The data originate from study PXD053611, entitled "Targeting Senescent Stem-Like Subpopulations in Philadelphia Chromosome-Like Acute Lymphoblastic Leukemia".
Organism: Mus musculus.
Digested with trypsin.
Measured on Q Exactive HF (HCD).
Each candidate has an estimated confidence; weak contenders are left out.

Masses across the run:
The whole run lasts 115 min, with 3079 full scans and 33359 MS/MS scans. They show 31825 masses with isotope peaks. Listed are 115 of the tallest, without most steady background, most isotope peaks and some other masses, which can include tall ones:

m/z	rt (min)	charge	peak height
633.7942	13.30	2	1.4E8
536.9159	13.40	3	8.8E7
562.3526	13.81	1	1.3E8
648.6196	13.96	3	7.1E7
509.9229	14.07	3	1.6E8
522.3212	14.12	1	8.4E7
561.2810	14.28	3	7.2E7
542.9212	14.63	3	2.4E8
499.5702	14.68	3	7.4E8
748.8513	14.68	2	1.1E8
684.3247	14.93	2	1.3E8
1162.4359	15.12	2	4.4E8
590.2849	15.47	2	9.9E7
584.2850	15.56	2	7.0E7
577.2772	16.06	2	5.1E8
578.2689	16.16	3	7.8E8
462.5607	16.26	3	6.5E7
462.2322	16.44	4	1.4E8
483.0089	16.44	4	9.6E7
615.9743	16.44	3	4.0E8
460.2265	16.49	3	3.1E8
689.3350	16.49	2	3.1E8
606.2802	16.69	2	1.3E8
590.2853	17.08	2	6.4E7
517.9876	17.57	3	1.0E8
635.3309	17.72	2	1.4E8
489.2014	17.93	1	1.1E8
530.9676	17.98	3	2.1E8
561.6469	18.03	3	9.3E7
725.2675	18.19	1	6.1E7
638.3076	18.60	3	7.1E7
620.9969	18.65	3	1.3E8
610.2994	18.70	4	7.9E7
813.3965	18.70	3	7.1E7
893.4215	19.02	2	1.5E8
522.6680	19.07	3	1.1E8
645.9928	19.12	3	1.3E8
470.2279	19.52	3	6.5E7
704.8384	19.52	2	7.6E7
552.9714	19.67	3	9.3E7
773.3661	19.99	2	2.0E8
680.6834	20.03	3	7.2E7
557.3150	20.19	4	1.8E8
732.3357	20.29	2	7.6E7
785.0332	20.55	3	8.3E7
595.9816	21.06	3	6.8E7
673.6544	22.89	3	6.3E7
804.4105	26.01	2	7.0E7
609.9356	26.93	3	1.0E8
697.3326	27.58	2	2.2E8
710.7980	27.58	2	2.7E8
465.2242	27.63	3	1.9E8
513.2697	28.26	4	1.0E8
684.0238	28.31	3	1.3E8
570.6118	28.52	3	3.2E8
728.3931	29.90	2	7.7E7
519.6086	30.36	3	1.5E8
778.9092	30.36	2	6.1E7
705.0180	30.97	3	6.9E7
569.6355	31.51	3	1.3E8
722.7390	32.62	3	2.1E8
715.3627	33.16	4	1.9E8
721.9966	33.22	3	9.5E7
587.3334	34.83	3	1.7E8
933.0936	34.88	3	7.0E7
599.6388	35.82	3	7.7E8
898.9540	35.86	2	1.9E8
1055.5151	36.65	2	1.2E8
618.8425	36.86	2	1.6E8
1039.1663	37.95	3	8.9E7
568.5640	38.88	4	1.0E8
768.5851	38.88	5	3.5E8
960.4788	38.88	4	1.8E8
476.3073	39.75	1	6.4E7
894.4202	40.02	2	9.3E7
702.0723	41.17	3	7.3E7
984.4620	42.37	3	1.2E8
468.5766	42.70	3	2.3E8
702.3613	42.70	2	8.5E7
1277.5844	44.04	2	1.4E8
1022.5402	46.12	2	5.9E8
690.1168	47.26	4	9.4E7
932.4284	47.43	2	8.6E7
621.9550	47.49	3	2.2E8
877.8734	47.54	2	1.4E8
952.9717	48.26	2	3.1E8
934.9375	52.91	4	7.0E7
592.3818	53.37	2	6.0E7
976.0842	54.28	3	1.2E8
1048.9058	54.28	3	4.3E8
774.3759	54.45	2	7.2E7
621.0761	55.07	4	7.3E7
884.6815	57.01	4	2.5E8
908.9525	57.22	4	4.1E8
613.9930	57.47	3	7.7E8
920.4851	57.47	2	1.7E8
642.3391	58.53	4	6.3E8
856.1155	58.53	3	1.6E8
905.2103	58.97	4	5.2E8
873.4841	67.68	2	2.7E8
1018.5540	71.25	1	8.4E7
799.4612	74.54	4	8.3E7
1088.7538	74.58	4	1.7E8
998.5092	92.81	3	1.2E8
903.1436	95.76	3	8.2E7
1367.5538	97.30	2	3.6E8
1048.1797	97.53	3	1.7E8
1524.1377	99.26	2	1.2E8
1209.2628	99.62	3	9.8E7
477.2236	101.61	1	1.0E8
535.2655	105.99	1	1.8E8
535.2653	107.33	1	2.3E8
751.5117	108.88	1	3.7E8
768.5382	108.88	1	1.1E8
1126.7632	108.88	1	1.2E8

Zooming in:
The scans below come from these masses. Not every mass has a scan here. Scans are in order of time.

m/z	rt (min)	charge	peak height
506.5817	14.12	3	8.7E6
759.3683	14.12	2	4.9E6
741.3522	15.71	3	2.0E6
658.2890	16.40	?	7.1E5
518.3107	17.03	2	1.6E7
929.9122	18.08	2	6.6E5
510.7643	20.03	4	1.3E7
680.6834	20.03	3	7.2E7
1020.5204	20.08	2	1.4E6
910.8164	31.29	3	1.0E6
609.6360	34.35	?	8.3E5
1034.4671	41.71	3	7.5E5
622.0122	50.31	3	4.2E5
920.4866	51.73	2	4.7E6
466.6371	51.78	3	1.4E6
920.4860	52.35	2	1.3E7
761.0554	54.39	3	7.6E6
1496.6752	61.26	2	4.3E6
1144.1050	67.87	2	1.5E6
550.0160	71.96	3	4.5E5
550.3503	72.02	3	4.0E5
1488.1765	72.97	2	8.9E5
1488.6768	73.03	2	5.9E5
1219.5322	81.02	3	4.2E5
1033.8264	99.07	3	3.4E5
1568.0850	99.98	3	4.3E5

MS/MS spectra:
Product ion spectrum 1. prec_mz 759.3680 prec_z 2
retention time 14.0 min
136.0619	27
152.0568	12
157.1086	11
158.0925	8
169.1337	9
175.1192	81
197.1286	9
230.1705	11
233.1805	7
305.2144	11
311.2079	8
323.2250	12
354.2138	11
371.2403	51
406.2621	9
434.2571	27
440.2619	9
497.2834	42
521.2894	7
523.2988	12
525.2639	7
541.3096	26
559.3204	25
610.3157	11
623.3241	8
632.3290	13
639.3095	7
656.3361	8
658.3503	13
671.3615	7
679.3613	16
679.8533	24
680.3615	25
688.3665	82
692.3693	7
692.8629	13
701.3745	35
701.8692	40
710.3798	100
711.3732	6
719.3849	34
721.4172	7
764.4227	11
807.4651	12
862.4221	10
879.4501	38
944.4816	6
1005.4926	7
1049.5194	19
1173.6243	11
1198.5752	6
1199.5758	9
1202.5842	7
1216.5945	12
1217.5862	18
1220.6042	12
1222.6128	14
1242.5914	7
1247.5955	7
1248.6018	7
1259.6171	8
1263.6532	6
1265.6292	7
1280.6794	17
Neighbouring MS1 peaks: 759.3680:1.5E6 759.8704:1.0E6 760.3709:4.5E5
Peaks accounted for:
ion	m/z
y1+ +R	175.12
y3+ +PV	371.24
b1+ +[+304.2071]-E	434.26
b2+ +S	521.29
b4+ +SR	764.42
b5+ +D	879.45
y1-H2O+	157.11
y1-NH3+	158.09
y3-NH3+	354.21
y4-H3PO4+	440.26
y5-H3PO4+	541.31
y6-H3PO4+	656.34
b5-NH3+	862.42
b7-H3PO4+	1049.52
b7-H3PO4++	525.26
b9-H3PO4++	623.32
a1+	406.26
parent-H3PO4++	710.38
cleaved tag	305.21
Sequence: [+304.2071]-ESSRDTS[+79.9663]PVR, 0.99

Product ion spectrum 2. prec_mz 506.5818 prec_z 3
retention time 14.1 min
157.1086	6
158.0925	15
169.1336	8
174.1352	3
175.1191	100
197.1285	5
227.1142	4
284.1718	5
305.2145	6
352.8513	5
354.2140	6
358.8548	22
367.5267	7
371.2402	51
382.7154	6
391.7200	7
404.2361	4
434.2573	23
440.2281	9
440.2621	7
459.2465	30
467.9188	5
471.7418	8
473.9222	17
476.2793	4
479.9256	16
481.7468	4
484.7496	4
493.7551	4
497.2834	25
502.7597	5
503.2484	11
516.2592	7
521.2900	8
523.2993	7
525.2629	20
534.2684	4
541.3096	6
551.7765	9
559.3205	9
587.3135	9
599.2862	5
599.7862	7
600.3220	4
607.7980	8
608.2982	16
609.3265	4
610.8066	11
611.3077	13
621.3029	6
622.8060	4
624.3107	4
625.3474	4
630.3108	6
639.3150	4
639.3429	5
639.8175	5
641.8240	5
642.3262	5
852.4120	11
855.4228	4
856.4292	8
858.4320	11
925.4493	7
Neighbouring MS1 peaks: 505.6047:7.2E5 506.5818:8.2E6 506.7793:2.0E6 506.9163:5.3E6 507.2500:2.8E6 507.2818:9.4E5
The same neutral mass as scan 1, at another charge and at about the same time. Recurring here: that scan's b1+, b2+, y1+ and y3+.
Peaks accounted for:
ion	m/z
y1+ +R	175.12
y3+ +PV	371.24
b1+ +[+304.2071]-E	434.26
b2+ +S	521.29
b4++ +SR	382.72
b5++ +D	440.23
y1-H2O+	157.11
y1-NH3+	158.09
y3-NH3+	354.21
y4-H3PO4+	440.26
y5-H3PO4+	541.31
y9-H3PO4++	493.76
b6-H2O++	481.75
b7-H3PO4++	525.26
parent-H3PO4+++	473.92
int. PV-CO	169.13
int. PV	197.13
cleaved tag	305.21
Sequence: [+304.2071]-ESSRDTS[+79.9663]PVR, 0.90 / [+304.2071]-ESSRDT[+79.9663]SPVR, 0.10

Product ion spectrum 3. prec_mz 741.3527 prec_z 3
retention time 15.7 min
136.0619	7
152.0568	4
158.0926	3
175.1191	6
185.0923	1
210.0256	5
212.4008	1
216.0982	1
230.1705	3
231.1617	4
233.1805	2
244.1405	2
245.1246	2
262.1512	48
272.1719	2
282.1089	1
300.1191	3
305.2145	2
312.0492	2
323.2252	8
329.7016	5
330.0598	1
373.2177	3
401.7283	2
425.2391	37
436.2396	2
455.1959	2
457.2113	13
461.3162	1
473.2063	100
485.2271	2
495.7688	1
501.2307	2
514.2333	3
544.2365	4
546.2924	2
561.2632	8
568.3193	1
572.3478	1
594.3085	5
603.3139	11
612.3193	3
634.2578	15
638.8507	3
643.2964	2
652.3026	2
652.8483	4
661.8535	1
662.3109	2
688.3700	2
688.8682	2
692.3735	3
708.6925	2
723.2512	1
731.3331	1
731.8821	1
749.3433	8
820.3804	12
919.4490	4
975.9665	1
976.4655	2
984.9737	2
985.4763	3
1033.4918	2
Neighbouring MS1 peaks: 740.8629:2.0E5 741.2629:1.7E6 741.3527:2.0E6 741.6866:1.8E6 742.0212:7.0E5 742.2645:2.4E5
Peaks accounted for:
ion	m/z
y1+ +R	175.12
y2+ +S	262.15
y5+ +PSD	561.26
y6+ +T	662.31
y7+ +S	749.34
y8+ +A	820.38
y9+ +V	919.45
y10+ +N	1033.49
b1+ +[+304.2071]-R	461.32
b1++	231.16
b9++	652.30
y1-NH3+	158.09
y2-H2O+	244.14
y2-NH3+	245.12
y5-NH3+	544.24
y7-H2O+	731.33
b2-NH3+	572.35
b3-H3PO4++	329.70
b4-H3PO4++	373.22
b5-H3PO4++	401.73
b6-H2O++	485.23
b7-H3PO4++	495.77
b8-H3PO4++	546.29
b9-H3PO4++	603.31
b9-H2O++	643.30
b10-H3PO4++	652.85
b11-H3PO4++	688.37
b12-H3PO4++	731.88
parent-H3PO4+++	708.69
int. PSD-H2O	282.11
int. PSD	300.12
cleaved tag	305.21
b11-H3PO4++ 13C	688.87
Sequence: [+304.2071]-RQS[+79.9663]SGSTTNVASTPSDSR, 0.90 / [+304.2071]-RQSS[+79.9663]GSTTNVASTPSDSR, 0.05

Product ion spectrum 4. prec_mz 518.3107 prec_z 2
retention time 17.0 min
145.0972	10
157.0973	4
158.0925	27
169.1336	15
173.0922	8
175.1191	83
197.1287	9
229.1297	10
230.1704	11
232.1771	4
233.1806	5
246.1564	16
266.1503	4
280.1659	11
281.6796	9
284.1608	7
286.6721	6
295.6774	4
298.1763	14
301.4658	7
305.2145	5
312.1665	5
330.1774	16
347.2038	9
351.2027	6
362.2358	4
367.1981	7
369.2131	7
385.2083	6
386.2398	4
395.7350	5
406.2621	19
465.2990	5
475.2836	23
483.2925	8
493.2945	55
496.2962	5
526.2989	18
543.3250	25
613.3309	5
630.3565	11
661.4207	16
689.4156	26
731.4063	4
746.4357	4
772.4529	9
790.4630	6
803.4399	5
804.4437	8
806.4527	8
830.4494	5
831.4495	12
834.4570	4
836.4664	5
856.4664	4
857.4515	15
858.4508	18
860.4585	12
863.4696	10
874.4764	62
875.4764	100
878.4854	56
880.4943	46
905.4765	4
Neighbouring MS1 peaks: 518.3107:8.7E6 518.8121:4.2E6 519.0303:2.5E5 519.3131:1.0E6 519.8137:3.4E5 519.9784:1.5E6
Peaks accounted for:
ion	m/z
y1+ +R	175.12
y2+ +A	246.16
y3+ +T	347.20
y5+ +PV	543.33
y6+ +S	630.36
b1+ +[+304.2071]-T	406.26
b2+ +S	493.29
b4+ +PV	689.42
b5+ +T	790.46
y1-NH3+	158.09
y2-NH3+	229.13
y3-NH3+	330.18
y5-NH3+	526.30
y6-NH3+	613.33
b2-H2O+	475.28
b5-H2O+	772.45
a2+	465.30
a4+	661.42
int. SPV-H2O	266.15
int. PVT-H2O	280.17
int. SPV	284.16
int. PVT	298.18
int. PVTA	369.21
int. SPVT	385.21
cleaved tag	305.21
Sequence: [+304.2071]-TSPVTAR, 0.99

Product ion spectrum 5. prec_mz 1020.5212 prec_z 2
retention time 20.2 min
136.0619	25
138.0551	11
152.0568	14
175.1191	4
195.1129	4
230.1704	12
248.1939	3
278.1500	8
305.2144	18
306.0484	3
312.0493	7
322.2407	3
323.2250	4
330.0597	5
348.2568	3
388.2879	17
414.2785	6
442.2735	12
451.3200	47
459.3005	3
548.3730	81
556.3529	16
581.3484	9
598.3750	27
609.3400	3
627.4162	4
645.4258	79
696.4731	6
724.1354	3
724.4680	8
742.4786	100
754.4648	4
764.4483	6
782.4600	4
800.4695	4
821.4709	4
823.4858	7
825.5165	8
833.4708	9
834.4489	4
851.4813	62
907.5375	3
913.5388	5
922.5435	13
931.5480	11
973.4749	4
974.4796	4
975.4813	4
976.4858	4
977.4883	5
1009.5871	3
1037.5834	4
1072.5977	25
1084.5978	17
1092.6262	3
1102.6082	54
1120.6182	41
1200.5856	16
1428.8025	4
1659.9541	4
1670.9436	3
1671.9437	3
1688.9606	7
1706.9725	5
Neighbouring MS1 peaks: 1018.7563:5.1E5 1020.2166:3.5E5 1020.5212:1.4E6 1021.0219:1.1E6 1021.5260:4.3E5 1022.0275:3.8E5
Peaks accounted for:
ion	m/z
y1+ +K[+304.2071]	451.32
y2+ +P	548.37
y3+ +P	645.43
y4+ +P	742.48
b1+ +[+304.2071]-H	442.27
b2+ +R	598.38
b4+ +PS	782.46
y3-H2O+	627.42
y4-H2O+	724.47
y5-H3PO4+	825.52
b2-NH3+	581.35
b4-H2O+	764.45
b5-H3PO4+	851.48
b8-H3PO4+	1200.59
a1+	414.28
a4+	754.46
int. PP	195.11
cleaved tag	305.21
Sequence: [+304.2071]-HRPSS[+79.9663]PAT[+79.9663]PPPK[+304.2071], 0.95

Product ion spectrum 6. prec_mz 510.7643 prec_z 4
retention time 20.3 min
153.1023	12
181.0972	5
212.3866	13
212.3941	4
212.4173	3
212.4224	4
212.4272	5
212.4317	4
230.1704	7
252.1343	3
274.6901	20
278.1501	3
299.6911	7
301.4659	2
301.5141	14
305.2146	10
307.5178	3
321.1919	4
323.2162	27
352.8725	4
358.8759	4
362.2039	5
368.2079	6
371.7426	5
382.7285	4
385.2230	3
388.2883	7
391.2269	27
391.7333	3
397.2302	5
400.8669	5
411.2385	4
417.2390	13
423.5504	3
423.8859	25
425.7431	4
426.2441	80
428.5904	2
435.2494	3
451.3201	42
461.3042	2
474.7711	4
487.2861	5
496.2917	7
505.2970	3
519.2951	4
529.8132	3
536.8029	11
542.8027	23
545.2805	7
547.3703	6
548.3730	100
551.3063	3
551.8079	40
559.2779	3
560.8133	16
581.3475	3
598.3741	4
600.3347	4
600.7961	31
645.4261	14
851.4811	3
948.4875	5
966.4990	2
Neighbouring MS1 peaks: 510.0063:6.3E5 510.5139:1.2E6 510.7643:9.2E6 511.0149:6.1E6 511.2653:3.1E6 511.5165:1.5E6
Same neutral mass as scan 5, at another charge and at about the same time. The peaks in common include that scan's b2+, y1+, y2+ and y3+.
Peaks accounted for:
ion	m/z
y1+ +K[+304.2071]	451.32
y2+ +P	548.37
y2++	274.69
y3+ +P	645.43
y3++	323.22
y4++ +P	371.74
b2+ +[+304.2071]-HR	598.37
b2++	299.69
b4++ +PS	391.73
b7++ +S[+79.9663]PA	559.28
b2-NH3+	581.35
b4-H2O++	382.73
b5-H3PO4+	851.48
b5-H3PO4++	426.24
b6-H3PO4++	474.77
b8-H3PO4++	600.80
cleaved tag	305.21
Sequence: [+304.2071]-HRPSS[+79.9663]PAT[+79.9663]PPPK[+304.2071], 0.70 / [+304.2071]-HRPS[+79.9663]SPAT[+79.9663]PPPK[+304.2071], 0.30

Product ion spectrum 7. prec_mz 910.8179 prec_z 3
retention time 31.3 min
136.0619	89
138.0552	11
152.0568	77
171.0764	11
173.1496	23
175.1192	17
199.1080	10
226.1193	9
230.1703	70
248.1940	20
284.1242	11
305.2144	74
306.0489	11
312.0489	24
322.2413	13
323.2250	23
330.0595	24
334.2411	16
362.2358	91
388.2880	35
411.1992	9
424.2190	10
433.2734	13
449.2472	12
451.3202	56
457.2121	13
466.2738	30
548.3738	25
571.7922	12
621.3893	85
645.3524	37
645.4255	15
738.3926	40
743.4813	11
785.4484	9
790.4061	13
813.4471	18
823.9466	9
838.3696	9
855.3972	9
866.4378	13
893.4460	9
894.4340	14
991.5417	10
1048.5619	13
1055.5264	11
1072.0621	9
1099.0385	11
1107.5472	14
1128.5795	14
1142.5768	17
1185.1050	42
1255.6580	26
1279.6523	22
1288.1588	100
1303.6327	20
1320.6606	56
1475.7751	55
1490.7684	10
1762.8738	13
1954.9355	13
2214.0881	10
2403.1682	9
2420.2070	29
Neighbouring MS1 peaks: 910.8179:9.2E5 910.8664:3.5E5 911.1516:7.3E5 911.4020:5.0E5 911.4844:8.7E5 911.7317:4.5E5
Peaks accounted for:
ion	m/z
y1+ +K[+304.2071]	451.32
y3+ +P[+15.9949]G	621.39
y7+	991.54
y8+ +G	1048.56
y12+	1475.78
y12++	738.39
y20++	1072.06
y21++ +P[+15.9949]	1128.58
y22++ +P[+15.9949]	1185.11
y22+++	790.41
b1+ +[+304.2071]-G	362.24
b4+ +P[+15.9949]P[+15.9949]G	645.35
b6+ +PA	813.45
b10+	1142.58
b11+ +I	1255.66
b20++	1055.53
a1+	334.24
a6+	785.45
int. GPA	226.12
int. P[+15.9949]P[+15.9949]G	284.12
cleaved tag	305.21
Sequence: [+304.2071]-GP[+15.9949]P[+15.9949]GPAGTNGIP[+15.9949]GTRGPSGEP[+15.9949]GK[+304.2071], 0.75 / anything else, 0.25

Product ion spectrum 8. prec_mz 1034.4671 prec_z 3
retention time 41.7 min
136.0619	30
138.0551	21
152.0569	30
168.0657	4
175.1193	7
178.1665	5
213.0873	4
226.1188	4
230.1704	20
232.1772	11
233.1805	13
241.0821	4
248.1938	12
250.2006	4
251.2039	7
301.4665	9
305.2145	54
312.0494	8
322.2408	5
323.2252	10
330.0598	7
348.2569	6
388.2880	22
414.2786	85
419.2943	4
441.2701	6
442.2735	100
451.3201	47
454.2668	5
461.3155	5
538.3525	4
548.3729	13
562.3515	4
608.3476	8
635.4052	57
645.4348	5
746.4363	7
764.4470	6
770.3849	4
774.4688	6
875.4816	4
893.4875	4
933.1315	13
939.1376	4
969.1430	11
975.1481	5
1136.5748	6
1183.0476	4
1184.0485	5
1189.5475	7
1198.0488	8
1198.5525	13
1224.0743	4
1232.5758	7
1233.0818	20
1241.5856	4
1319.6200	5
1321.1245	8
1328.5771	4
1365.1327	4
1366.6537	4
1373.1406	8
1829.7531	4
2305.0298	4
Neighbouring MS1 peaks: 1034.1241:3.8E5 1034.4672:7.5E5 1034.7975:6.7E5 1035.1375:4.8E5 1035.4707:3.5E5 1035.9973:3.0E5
Peaks accounted for:
ion	m/z
y1+ +K[+304.2071]	451.32
y2+ +S	538.35
y3+ +P	635.41
y4+ +E	764.45
y5+ +E	893.49
y8+ +GGE	1136.57
b1+ +[+304.2071]-H	442.27
y4-H2O+	746.44
y5-H2O+	875.48
b3-H3PO4+	608.35
a1+	414.28
cleaved tag	305.21
Sequence: [+304.2071]-HPS[+79.9663]GS[+79.9663]NVSFSRDTEGGEEEPSK[+304.2071], 0.20 / [+304.2071]-HPSGS[+79.9663]NVS[+79.9663]FSRDTEGGEEEPSK[+304.2071], 0.15 / [+304.2071]-HPSGS[+79.9663]NVSFS[+79.9663]RDTEGGEEEPSK[+304.2071], 0.15 / [+304.2071]-HPS[+79.9663]GSNVS[+79.9663]FSRDTEGGEEEPSK[+304.2071], 0.15 / anything else, 0.35

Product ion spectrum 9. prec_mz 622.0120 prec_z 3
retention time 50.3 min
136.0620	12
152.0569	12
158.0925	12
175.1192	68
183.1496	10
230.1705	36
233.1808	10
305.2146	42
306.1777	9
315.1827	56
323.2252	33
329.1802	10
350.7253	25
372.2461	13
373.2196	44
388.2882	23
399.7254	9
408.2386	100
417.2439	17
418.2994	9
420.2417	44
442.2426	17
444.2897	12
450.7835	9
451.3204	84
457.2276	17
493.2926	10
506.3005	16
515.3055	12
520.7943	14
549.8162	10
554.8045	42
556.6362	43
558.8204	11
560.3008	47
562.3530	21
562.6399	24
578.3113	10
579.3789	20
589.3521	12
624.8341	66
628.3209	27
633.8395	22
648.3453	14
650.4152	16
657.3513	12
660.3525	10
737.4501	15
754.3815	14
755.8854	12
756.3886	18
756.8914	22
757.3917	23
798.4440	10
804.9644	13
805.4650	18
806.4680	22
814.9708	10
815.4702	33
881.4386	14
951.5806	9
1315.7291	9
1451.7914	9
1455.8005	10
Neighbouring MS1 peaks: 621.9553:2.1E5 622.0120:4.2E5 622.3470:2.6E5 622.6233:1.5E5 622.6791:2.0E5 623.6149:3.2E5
Peaks accounted for:
ion	m/z
y1+ +K[+304.2071]	451.32
y2+ +Q	579.38
y3+ +A	650.42
y4+ +S	737.45
y6+ +LT	951.58
b5++	457.23
y2-NH3+	562.35
b4-H3PO4++	350.73
b5-H3PO4+	815.47
b5-H3PO4++	408.24
b7-H3PO4++	515.31
b8-H3PO4++	558.82
b10-H3PO4+	1315.73
parent-H3PO4+++	589.35
cleaved tag	305.21
Sequence: [+304.2071]-RLGS[+79.9663]DLTSAQK[+304.2071], 0.99

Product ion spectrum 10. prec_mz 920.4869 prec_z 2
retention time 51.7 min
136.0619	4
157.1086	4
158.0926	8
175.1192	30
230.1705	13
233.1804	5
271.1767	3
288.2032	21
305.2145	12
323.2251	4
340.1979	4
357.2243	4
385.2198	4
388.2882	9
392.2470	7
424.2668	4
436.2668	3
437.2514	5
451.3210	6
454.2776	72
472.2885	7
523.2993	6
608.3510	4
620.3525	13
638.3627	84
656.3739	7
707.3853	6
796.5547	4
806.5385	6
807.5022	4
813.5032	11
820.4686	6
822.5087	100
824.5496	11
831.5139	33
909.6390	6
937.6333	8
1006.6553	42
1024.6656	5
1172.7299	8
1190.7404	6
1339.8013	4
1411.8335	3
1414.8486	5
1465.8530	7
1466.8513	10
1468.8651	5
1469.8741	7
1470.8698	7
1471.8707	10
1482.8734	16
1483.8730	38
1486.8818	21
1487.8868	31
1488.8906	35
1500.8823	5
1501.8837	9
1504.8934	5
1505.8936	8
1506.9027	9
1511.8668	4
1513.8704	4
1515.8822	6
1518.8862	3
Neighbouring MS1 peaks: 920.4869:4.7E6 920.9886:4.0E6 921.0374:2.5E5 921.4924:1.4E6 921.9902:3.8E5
Peaks accounted for:
ion	m/z
y1+ +R	175.12
y2+ +L	288.20
b1+ +[+304.2071]-S	392.25
b2+ +K[+304.2071]	824.55
b3+ +L	937.63
y1-H2O+	157.11
y1-NH3+	158.09
y2-NH3+	271.18
y3-H3PO4+	357.22
y4-H3PO4+	454.28
y6-H3PO4+	638.36
b2-H2O+	806.54
b4-H3PO4+	1006.66
b6-H3PO4+	1190.74
a2+	796.55
a3+	909.64
cleaved tag	305.21
Sequence: [+304.2071]-SK[+304.2071]LS[+79.9663]PSPS[+79.9663]LR, 0.75 / [+304.2071]-SK[+304.2071]LSPS[+79.9663]PS[+79.9663]LR, 0.15 / [+304.2071]-SK[+304.2071]LS[+79.9663]PS[+79.9663]PSLR, 0.05

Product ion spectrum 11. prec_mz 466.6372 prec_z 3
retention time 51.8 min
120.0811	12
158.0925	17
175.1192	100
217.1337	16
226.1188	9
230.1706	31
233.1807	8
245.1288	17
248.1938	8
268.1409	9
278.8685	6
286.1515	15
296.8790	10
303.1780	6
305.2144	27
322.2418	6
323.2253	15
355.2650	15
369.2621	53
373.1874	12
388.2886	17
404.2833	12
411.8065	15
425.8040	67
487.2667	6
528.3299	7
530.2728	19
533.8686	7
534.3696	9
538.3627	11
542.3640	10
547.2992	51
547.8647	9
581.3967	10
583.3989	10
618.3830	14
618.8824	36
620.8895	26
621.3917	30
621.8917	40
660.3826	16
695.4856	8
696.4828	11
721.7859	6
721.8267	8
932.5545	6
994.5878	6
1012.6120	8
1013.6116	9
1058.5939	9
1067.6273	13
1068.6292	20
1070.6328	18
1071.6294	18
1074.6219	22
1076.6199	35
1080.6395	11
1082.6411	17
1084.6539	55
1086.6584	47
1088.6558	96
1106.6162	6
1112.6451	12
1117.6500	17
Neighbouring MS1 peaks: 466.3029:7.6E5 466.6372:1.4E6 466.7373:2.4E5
Peaks accounted for: -
Sequence: unidentified

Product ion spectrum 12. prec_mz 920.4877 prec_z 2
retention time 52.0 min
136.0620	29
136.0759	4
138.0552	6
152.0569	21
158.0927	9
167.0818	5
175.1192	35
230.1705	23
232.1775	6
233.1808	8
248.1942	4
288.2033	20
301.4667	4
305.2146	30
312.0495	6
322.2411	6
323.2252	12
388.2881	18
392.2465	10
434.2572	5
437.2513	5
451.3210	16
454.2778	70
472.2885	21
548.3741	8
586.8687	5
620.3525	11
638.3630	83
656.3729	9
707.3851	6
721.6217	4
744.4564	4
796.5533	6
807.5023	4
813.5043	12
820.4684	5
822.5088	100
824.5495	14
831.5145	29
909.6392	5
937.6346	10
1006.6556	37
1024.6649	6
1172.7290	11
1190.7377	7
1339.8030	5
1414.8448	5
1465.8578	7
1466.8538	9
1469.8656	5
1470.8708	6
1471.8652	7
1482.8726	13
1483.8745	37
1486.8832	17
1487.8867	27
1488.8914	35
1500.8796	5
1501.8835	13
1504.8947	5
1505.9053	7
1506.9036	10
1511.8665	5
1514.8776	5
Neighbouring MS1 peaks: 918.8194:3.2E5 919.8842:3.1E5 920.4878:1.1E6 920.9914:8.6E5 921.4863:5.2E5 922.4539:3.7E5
Peaks accounted for:
ion	m/z
y1+ +R	175.12
y2+ +L	288.20
y4+ +PS	472.29
b1+ +[+304.2071]-S	392.25
b2+ +K[+304.2071]	824.55
b3+ +L	937.63
y1-NH3+	158.09
y4-H2O+	454.28
y6-H3PO4+	638.36
b4-H3PO4+	1006.66
a2+	796.55
a3+	909.64
cleaved tag	305.21
Sequence: [+304.2071]-SK[+304.2071]LS[+79.9663]PS[+79.9663]PSLR, 0.75 / [+304.2071]-SK[+304.2071]LS[+79.9663]PSPS[+79.9663]LR, 0.20 / [+304.2071]-SK[+304.2071]LSPS[+79.9663]PS[+79.9663]LR, 0.05

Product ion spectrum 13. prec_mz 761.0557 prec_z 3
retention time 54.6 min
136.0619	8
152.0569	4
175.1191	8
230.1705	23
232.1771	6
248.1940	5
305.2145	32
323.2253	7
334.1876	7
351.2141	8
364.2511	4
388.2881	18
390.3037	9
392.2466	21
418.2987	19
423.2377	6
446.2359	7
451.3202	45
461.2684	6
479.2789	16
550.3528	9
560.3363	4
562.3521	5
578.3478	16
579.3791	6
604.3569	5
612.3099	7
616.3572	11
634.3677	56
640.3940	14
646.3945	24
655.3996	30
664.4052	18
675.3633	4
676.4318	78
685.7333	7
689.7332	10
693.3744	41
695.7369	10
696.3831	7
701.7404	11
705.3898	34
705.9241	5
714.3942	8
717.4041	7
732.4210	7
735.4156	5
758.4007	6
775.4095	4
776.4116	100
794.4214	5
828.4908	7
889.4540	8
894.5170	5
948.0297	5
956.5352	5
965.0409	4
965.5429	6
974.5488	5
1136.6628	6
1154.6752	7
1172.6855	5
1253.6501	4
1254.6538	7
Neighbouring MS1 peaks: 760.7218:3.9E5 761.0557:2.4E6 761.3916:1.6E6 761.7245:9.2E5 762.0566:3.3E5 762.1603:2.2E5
Peaks accounted for:
ion	m/z
y1+ +K[+304.2071]	451.32
y2+ +Q	579.38
y3+ +P	676.43
b1+ +[+304.2071]-S	392.25
b2+ +S	479.28
b3+ +V	578.35
b4+ +D	693.37
y2-NH3+	562.35
y9-H3PO4++	655.40
b2-H2O+	461.27
b3-H2O+	560.34
b4-H2O+	675.36
b5-H3PO4+	776.41
a1+	364.25
a3+	550.35
int. PPR	351.21
cleaved tag	305.21
Sequence: [+304.2071]-SSVDT[+79.9663]PPRLST[+79.9663]PQK[+304.2071], 0.50 / [+304.2071]-SSVDTPPRLS[+79.9663]T[+79.9663]PQK[+304.2071], 0.25 / [+304.2071]-SSVDT[+79.9663]PPRLS[+79.9663]TPQK[+304.2071], 0.20

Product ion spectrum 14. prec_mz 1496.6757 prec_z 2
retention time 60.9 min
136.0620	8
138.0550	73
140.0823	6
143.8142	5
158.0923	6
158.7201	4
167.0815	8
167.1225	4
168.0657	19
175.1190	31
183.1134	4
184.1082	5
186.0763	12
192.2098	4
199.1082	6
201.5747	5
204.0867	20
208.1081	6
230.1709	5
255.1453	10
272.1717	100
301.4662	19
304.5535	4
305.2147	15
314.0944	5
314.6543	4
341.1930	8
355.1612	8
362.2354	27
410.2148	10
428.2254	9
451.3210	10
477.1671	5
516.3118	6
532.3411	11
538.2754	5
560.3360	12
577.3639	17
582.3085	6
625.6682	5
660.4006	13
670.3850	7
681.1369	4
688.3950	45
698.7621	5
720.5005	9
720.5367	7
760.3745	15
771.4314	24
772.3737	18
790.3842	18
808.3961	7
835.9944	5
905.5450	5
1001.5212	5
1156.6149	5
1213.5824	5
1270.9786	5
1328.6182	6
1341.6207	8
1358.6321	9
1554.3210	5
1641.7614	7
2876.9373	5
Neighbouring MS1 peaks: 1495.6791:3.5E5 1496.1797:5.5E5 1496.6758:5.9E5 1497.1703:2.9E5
Peaks accounted for:
ion	m/z
y1+ +R	175.12
y2+ +P	272.17
b1+ +[+304.2071]-G	362.24
b3+ +PT	560.34
b4+ +Q	688.40
y1-NH3+	158.09
y2-NH3+	255.15
y3-H3PO4+	341.19
y4-H3PO4+	428.23
y7-H3PO4+	790.38
y12-H3PO4+	1358.63
b4-H2O+	670.39
b5-CH4SO+	771.43
a3+	532.34
a4+	660.40
int. QPE	355.16
cleaved tag	305.21
Sequence: [+304.2071]-GPTQM[+15.9949]PC[+58.0055]NSLQPEQVDSFQSS[+79.9663]PR as its M+1 isotope, 0.85 / anything else, 0.15

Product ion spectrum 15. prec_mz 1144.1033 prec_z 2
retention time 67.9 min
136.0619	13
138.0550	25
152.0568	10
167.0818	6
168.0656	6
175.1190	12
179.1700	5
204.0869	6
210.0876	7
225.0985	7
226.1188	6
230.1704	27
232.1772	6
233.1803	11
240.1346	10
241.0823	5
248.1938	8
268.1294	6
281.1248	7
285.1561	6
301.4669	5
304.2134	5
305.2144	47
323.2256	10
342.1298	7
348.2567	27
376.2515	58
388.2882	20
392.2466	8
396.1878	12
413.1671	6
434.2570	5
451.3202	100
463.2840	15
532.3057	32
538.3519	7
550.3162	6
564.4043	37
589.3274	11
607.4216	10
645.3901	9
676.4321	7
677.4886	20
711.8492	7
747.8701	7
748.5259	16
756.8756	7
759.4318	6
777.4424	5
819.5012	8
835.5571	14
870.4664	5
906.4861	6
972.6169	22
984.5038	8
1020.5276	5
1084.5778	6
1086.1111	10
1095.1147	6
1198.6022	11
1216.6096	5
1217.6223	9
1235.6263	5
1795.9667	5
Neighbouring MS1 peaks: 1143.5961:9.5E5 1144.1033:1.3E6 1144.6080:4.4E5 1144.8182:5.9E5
Peaks accounted for:
ion	m/z
y1+ +K[+304.2071]	451.32
y2+ +L	564.40
y3+ +L	677.49
y4+ +A	748.53
y5+ +S	835.56
y6+ +H	972.62
b1+ +[+304.2071]-A	376.25
b2+ +S	463.28
b3-H3PO4+	532.31
b4-H3PO4+	645.39
b5-H3PO4+	759.43
b9-H3PO4+	1216.61
a1+	348.26
int. HS	225.10
cleaved tag	305.21
b9-H3PO4+ 13C	1217.62
Sequence: [+304.2071]-ASS[+79.9663]LNENVDHSALLK[+304.2071] as its M+1 isotope, 0.90 / [+304.2071]-ASSLNENVDHS[+79.9663]ALLK[+304.2071] as its M+1 isotope, 0.05

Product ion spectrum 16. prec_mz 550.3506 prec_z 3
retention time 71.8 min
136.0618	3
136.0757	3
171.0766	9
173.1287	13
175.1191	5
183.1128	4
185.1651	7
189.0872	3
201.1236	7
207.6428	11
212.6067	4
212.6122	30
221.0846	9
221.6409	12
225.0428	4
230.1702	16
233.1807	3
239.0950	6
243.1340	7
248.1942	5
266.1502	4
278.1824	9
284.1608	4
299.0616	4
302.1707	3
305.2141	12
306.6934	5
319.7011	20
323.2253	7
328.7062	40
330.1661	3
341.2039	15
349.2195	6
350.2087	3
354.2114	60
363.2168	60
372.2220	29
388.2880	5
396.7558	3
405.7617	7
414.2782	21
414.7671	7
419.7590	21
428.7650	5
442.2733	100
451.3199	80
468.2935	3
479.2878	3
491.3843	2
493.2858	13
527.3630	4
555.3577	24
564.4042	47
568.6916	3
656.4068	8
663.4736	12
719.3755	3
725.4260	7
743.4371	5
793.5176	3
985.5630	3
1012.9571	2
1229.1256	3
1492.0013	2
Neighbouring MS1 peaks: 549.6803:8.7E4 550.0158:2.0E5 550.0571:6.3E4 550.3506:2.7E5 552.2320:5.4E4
Peaks accounted for:
ion	m/z
y1+ +K[+304.2071]	451.32
y2+ +I	564.40
y3+ +V	663.47
b1+ +[+304.2071]-H	442.27
b1++	221.64
b2+ +I	555.36
b2++	278.18
b3+ +T	656.41
b3++	328.71
b4+ +S	743.44
b4++	372.22
b5++ +L	428.77
b6+ +E	985.56
b6++	493.29
b3-H2O++	319.70
b4-H2O+	725.43
b4-H2O++	363.22
b5-H2O++	419.76
a1+	414.28
a2+	527.36
int. TS-H2O	171.08
int. SL-CO	173.13
int. SL-H2O	183.11
int. TS	189.09
int. SL	201.12
int. LE	243.13
int. ITS-H2O	284.16
int. ITS	302.17
int. SLE	330.17
cleaved tag	305.21
Sequence: [+304.2071]-HITSLEVIK[+304.2071] as its M+1 isotope, 0.99

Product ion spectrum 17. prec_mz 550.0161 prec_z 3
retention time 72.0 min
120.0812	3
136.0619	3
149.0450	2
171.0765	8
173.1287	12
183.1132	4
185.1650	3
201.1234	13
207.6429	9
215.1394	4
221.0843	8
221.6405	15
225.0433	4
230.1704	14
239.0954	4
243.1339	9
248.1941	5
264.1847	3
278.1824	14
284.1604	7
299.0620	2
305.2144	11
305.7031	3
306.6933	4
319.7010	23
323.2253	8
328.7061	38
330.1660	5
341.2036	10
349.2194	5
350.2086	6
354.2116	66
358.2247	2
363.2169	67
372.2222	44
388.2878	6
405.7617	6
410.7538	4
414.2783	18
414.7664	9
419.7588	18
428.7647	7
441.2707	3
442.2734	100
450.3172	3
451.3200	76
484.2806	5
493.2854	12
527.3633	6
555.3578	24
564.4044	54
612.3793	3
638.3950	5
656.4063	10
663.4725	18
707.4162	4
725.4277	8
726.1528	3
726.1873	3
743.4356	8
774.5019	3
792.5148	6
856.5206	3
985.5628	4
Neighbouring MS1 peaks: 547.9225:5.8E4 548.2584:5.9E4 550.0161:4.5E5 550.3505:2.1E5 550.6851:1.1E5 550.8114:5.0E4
Peaks accounted for:
ion	m/z
y1+ +K[+304.2071]	451.32
y2+ +I	564.40
y3+ +V	663.47
y4+ +E	792.51
b1+ +[+304.2071]-H	442.27
b1++	221.64
b2+ +I	555.36
b2++	278.18
b3+ +T	656.41
b3++	328.71
b4+ +S	743.44
b4++	372.22
b5+ +L	856.52
b5++	428.76
b6+ +E	985.56
b6++	493.29
y4-H2O+	774.50
b3-H2O+	638.40
b3-H2O++	319.70
b4-H2O+	725.43
b4-H2O++	363.22
b5-H2O++	419.76
b6-H2O++	484.28
a1+	414.28
a2+	527.36
int. SL-CO	173.13
int. SL-H2O	183.11
int. SL	201.12
int. IT	215.14
int. LE	243.13
int. SLE	330.17
cleaved tag	305.21
Sequence: [+304.2071]-HITSLEVIK[+304.2071], 0.99

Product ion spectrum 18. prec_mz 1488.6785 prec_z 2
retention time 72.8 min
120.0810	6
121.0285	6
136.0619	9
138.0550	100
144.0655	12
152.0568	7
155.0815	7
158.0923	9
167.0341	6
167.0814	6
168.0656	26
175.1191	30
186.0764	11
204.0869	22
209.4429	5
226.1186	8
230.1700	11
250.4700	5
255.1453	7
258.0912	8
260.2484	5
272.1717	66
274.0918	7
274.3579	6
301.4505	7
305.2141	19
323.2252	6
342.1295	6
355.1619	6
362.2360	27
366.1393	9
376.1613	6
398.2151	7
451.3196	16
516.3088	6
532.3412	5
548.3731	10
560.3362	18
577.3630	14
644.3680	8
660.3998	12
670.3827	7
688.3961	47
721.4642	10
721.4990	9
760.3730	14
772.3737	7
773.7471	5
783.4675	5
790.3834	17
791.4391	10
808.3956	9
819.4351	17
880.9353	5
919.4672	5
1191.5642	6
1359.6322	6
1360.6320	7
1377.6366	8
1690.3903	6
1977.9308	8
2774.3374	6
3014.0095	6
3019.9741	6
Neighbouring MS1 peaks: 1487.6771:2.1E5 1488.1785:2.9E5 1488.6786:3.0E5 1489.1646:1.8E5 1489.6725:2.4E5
Peaks accounted for:
ion	m/z
y1+ +R	175.12
y2+ +P	272.17
b1+ +[+304.2071]-G	362.24
b3+ +PT	560.34
b4+ +Q	688.40
b5+ +M	819.44
y1-NH3+	158.09
y2-NH3+	255.15
y7-H3PO4+	790.38
b4-H2O+	670.38
a3+	532.34
a4+	660.40
a5+	791.44
int. QPE	355.16
Imm-F	120.08
cleaved tag	305.21
Sequence: [+304.2071]-GPTQMPC[+58.0055]NSLQPEQVDSFQSS[+79.9663]PR as its M+1 isotope, 0.70 / [+304.2071]-GPTQMPC[+58.0055]NS[+79.9663]LQPEQVDSFQSSPR as its M+1 isotope, 0.10 / [+304.2071]-GPTQMPC[+58.0055]NSLQPEQVDSFQS[+79.9663]SPR as its M+1 isotope, 0.05 / anything else, 0.15

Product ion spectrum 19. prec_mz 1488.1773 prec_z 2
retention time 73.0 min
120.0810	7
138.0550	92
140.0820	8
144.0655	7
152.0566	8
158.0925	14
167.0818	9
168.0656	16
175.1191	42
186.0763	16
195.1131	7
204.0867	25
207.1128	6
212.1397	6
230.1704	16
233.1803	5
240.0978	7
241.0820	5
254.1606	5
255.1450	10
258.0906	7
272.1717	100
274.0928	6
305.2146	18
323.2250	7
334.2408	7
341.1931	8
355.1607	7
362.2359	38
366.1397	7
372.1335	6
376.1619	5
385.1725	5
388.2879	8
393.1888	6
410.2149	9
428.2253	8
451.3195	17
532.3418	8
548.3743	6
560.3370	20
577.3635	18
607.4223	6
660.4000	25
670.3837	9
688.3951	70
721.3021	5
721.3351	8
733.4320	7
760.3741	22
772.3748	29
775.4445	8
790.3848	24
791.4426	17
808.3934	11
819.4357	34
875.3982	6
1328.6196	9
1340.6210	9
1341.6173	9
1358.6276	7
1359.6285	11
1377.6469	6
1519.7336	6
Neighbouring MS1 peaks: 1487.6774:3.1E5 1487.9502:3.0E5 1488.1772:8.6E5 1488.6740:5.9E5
Peaks accounted for:
ion	m/z
y1+ +R	175.12
y2+ +P	272.17
b1+ +[+304.2071]-G	362.24
b3+ +PT	560.34
b4+ +Q	688.40
b5+ +M	819.44
b11+	1519.73
y1-NH3+	158.09
y2-H2O+	254.16
y2-NH3+	255.15
y3-H3PO4+	341.19
y4-H3PO4+	428.23
y7-H3PO4+	790.38
y12-H3PO4+	1358.63
b4-H2O+	670.38
a1+	334.24
a3+	532.34
a4+	660.40
a5+	791.44
int. QPE	355.16
Imm-F	120.08
cleaved tag	305.21
y12-H3PO4+ 13C	1359.63
Sequence: [+304.2071]-GPTQMPC[+58.0055]NSLQPEQVDSFQSS[+79.9663]PR, 0.90

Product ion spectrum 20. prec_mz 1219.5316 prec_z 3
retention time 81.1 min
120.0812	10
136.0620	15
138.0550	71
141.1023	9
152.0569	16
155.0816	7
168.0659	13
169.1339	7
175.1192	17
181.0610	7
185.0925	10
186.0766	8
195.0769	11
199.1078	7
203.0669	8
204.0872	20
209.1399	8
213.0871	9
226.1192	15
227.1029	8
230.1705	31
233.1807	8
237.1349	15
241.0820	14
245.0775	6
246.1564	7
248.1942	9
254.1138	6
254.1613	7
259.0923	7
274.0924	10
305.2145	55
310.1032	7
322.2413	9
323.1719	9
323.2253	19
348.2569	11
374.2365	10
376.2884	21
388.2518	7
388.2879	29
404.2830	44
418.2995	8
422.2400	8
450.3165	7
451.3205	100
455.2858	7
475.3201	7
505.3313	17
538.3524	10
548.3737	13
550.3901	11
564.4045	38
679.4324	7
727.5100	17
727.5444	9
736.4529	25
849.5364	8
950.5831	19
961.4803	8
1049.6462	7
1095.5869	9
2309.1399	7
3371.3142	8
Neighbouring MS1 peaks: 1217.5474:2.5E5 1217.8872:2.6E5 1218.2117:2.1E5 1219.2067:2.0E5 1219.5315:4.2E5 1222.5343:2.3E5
Peaks accounted for:
ion	m/z
y1+ +K[+304.2071]	451.32
y2+ +I	564.40
y3+ +D	679.43
y4+ +G	736.45
y5+ +I	849.54
y6+ +T	950.58
y7+ +V	1049.65
b1+ +[+304.2071]-V	404.28
b2+ +T	505.33
b6-H3PO4+	961.48
a1+	376.29
cleaved tag	305.21
Sequence: [+304.2071]-VTET[+79.9663]EDDSDSDSDDDEDDVHVTIGDIK[+304.2071] as its M+2 isotope, 0.80 / [+304.2071]-VTETEDDS[+79.9663]DSDSDDDEDDVHVTIGDIK[+304.2071] as its M+2 isotope, 0.05 / anything else, 0.15

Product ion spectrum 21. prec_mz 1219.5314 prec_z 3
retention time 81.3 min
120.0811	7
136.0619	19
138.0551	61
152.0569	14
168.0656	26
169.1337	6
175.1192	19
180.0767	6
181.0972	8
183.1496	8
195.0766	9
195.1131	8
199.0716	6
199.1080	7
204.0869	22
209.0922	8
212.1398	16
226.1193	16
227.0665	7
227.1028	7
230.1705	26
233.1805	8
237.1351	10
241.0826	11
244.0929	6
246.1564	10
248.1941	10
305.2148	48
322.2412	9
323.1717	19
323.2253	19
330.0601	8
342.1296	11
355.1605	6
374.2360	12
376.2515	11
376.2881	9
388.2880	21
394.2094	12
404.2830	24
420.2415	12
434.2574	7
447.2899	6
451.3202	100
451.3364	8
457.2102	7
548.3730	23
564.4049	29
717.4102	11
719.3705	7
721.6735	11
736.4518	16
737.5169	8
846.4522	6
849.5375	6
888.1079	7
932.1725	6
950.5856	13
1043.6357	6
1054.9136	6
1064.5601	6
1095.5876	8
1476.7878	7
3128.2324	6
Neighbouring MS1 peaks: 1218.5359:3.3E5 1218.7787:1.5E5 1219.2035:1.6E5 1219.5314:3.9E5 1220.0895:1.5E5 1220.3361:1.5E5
Peaks accounted for:
ion	m/z
y1+ +K[+304.2071]	451.32
y2+ +I	564.40
y4+ +GD	736.45
y5+ +I	849.54
y6+ +T	950.59
b1+ +[+304.2071]-V	404.28
b4-H3PO4+	717.41
b5-H3PO4+	846.45
a1+	376.29
cleaved tag	305.21
Sequence: [+304.2071]-VTET[+79.9663]EDDSDSDSDDDEDDVHVTIGDIK[+304.2071] as its M+2 isotope, 0.45 / [+304.2071]-VT[+79.9663]ETEDDSDSDSDDDEDDVHVTIGDIK[+304.2071] as its M+2 isotope, 0.20 / [+304.2071]-VTETEDDS[+79.9663]DSDSDDDEDDVHVTIGDIK[+304.2071] as its M+2 isotope, 0.15 / [+304.2071]-VTETEDDSDS[+79.9663]DSDDDEDDVHVTIGDIK[+304.2071] as its M+2 isotope, 0.05 / anything else, 0.15

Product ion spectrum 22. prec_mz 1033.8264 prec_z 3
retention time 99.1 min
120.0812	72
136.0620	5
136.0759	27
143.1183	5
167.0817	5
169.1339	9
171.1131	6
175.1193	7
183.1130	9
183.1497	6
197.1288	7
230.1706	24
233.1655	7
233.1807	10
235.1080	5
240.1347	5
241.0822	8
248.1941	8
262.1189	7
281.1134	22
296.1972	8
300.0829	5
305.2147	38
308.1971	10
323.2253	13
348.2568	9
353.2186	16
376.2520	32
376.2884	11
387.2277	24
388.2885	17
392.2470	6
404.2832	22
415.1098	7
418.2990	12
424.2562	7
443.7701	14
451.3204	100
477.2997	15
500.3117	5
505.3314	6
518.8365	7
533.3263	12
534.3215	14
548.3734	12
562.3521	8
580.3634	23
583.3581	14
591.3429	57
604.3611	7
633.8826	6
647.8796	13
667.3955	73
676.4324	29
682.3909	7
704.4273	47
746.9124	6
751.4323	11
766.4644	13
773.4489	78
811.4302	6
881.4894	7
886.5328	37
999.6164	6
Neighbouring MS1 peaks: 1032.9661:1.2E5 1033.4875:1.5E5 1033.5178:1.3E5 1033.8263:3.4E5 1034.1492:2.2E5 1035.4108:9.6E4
Peaks accounted for:
ion	m/z
y1+ +K[+304.2071]	451.32
y2+ +E	580.36
y3+ +S	667.40
y4+ +V	766.46
y5+ +D	881.49
b1+ +[+304.2071]-A	376.25
b2+ +T	477.30
b3+ +G	534.32
b4+ +G	591.34
b5+ +L	704.43
y2-H2O+	562.35
a1+	348.26
a5+	676.43
Imm-Y	136.08
cleaved tag	305.21
Sequence: [+304.2071]-ATGGLC[+58.0055]LLGAYADSDDDESDVSEK[+304.2071] as its M+2 isotope, 0.90

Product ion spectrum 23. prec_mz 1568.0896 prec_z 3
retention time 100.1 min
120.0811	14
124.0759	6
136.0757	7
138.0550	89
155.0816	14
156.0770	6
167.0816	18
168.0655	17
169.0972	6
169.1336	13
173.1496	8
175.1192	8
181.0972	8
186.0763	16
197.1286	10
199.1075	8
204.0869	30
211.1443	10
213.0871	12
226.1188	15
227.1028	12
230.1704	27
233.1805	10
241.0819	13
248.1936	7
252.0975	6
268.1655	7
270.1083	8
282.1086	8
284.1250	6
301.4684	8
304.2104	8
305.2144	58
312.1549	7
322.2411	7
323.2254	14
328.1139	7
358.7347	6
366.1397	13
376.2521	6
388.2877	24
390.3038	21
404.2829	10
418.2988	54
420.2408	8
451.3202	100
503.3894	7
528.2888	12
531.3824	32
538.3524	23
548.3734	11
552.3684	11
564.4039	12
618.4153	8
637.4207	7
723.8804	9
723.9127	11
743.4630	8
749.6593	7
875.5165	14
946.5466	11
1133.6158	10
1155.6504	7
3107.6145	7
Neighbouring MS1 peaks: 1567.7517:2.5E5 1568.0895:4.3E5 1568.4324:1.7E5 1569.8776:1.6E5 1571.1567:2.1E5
Peaks accounted for:
ion	m/z
y1+ +K[+304.2071]	451.32
y2+ +S	538.35
y3+ +V	637.42
y7+	1155.65
b1+ +[+304.2071]-L	418.30
b2+ +L	531.38
b3+ +S	618.42
b5+ +QE	875.52
b6+ +A	946.55
a1+	390.30
a2+	503.39
int. PVD	312.15
Imm-F	120.08
cleaved tag	305.21
Sequence: [+304.2071]-LLSQEAADS[+79.9663]PVDSGQGSFETLEPLSERDSDEEIFVSK[+304.2071] as its M+2 isotope, 0.40 / [+304.2071]-LLSQEAADS[+79.9663]PVDSGQ[+0.9840]GSFETLEPLSERDSDEEIFVSK[+304.2071] as its M+1 isotope, 0.30 / [+304.2071]-LLSQEAADSPVDSGQGSFETLEPLSERDS[+79.9663]DEEIFVSK[+304.2071] as its M+2 isotope, 0.05 / anything else, 0.25

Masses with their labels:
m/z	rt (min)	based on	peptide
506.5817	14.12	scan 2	[+304.2071]-ESSRDTS[+79.9663]PVR (site uncertain)
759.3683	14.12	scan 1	[+304.2071]-ESSRDTS[+79.9663]PVR
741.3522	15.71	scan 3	[+304.2071]-RQS[+79.9663]SGSTTNVASTPSDSR (site uncertain)
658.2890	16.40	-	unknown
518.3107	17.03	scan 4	[+304.2071]-TSPVTAR
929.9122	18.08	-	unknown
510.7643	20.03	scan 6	[+304.2071]-HRPSS[+79.9663]PAT[+79.9663]PPPK[+304.2071] (site uncertain)
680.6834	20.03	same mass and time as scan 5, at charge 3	[+304.2071]-HRPSS[+79.9663]PAT[+79.9663]PPPK[+304.2071]
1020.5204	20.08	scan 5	[+304.2071]-HRPSS[+79.9663]PAT[+79.9663]PPPK[+304.2071]
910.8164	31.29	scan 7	[+304.2071]-GP[+15.9949]P[+15.9949]GPAGTNGIP[+15.9949]GTRGPSGEP[+15.9949]GK[+304.2071] (uncertain)
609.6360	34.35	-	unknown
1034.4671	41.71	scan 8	[+304.2071]-HPS[+79.9663]GS[+79.9663]NVSFSRDTEGGEEEPSK[+304.2071] (only a guess)
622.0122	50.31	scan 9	[+304.2071]-RLGS[+79.9663]DLTSAQK[+304.2071]
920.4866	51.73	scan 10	[+304.2071]-SK[+304.2071]LS[+79.9663]PSPS[+79.9663]LR (site uncertain)
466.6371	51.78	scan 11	unknown
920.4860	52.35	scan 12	[+304.2071]-SK[+304.2071]LS[+79.9663]PS[+79.9663]PSLR (site uncertain)
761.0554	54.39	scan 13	[+304.2071]-SSVDT[+79.9663]PPRLST[+79.9663]PQK[+304.2071] (site uncertain)
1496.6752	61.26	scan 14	[+304.2071]-GPTQM[+15.9949]PC[+58.0055]NSLQPEQVDSFQSS[+79.9663]PR as its M+1 isotope
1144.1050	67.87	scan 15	[+304.2071]-ASS[+79.9663]LNENVDHSALLK[+304.2071] as its M+1 isotope (site uncertain)
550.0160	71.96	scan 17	[+304.2071]-HITSLEVIK[+304.2071]
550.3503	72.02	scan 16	[+304.2071]-HITSLEVIK[+304.2071] as its M+1 isotope
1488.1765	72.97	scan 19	[+304.2071]-GPTQMPC[+58.0055]NSLQPEQVDSFQSS[+79.9663]PR
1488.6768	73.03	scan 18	[+304.2071]-GPTQMPC[+58.0055]NSLQPEQVDSFQSS[+79.9663]PR as its M+1 isotope (site uncertain)
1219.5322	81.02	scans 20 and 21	[+304.2071]-VTET[+79.9663]EDDSDSDSDDDEDDVHVTIGDIK[+304.2071] as its M+2 isotope (site uncertain)
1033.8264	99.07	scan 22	[+304.2071]-ATGGLC[+58.0055]LLGAYADSDDDESDVSEK[+304.2071] as its M+2 isotope
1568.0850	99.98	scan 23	[+304.2071]-LLSQEAADS[+79.9663]PVDSGQGSFETLEPLSERDSDEEIFVSK[+304.2071] as its M+2 isotope (only a guess)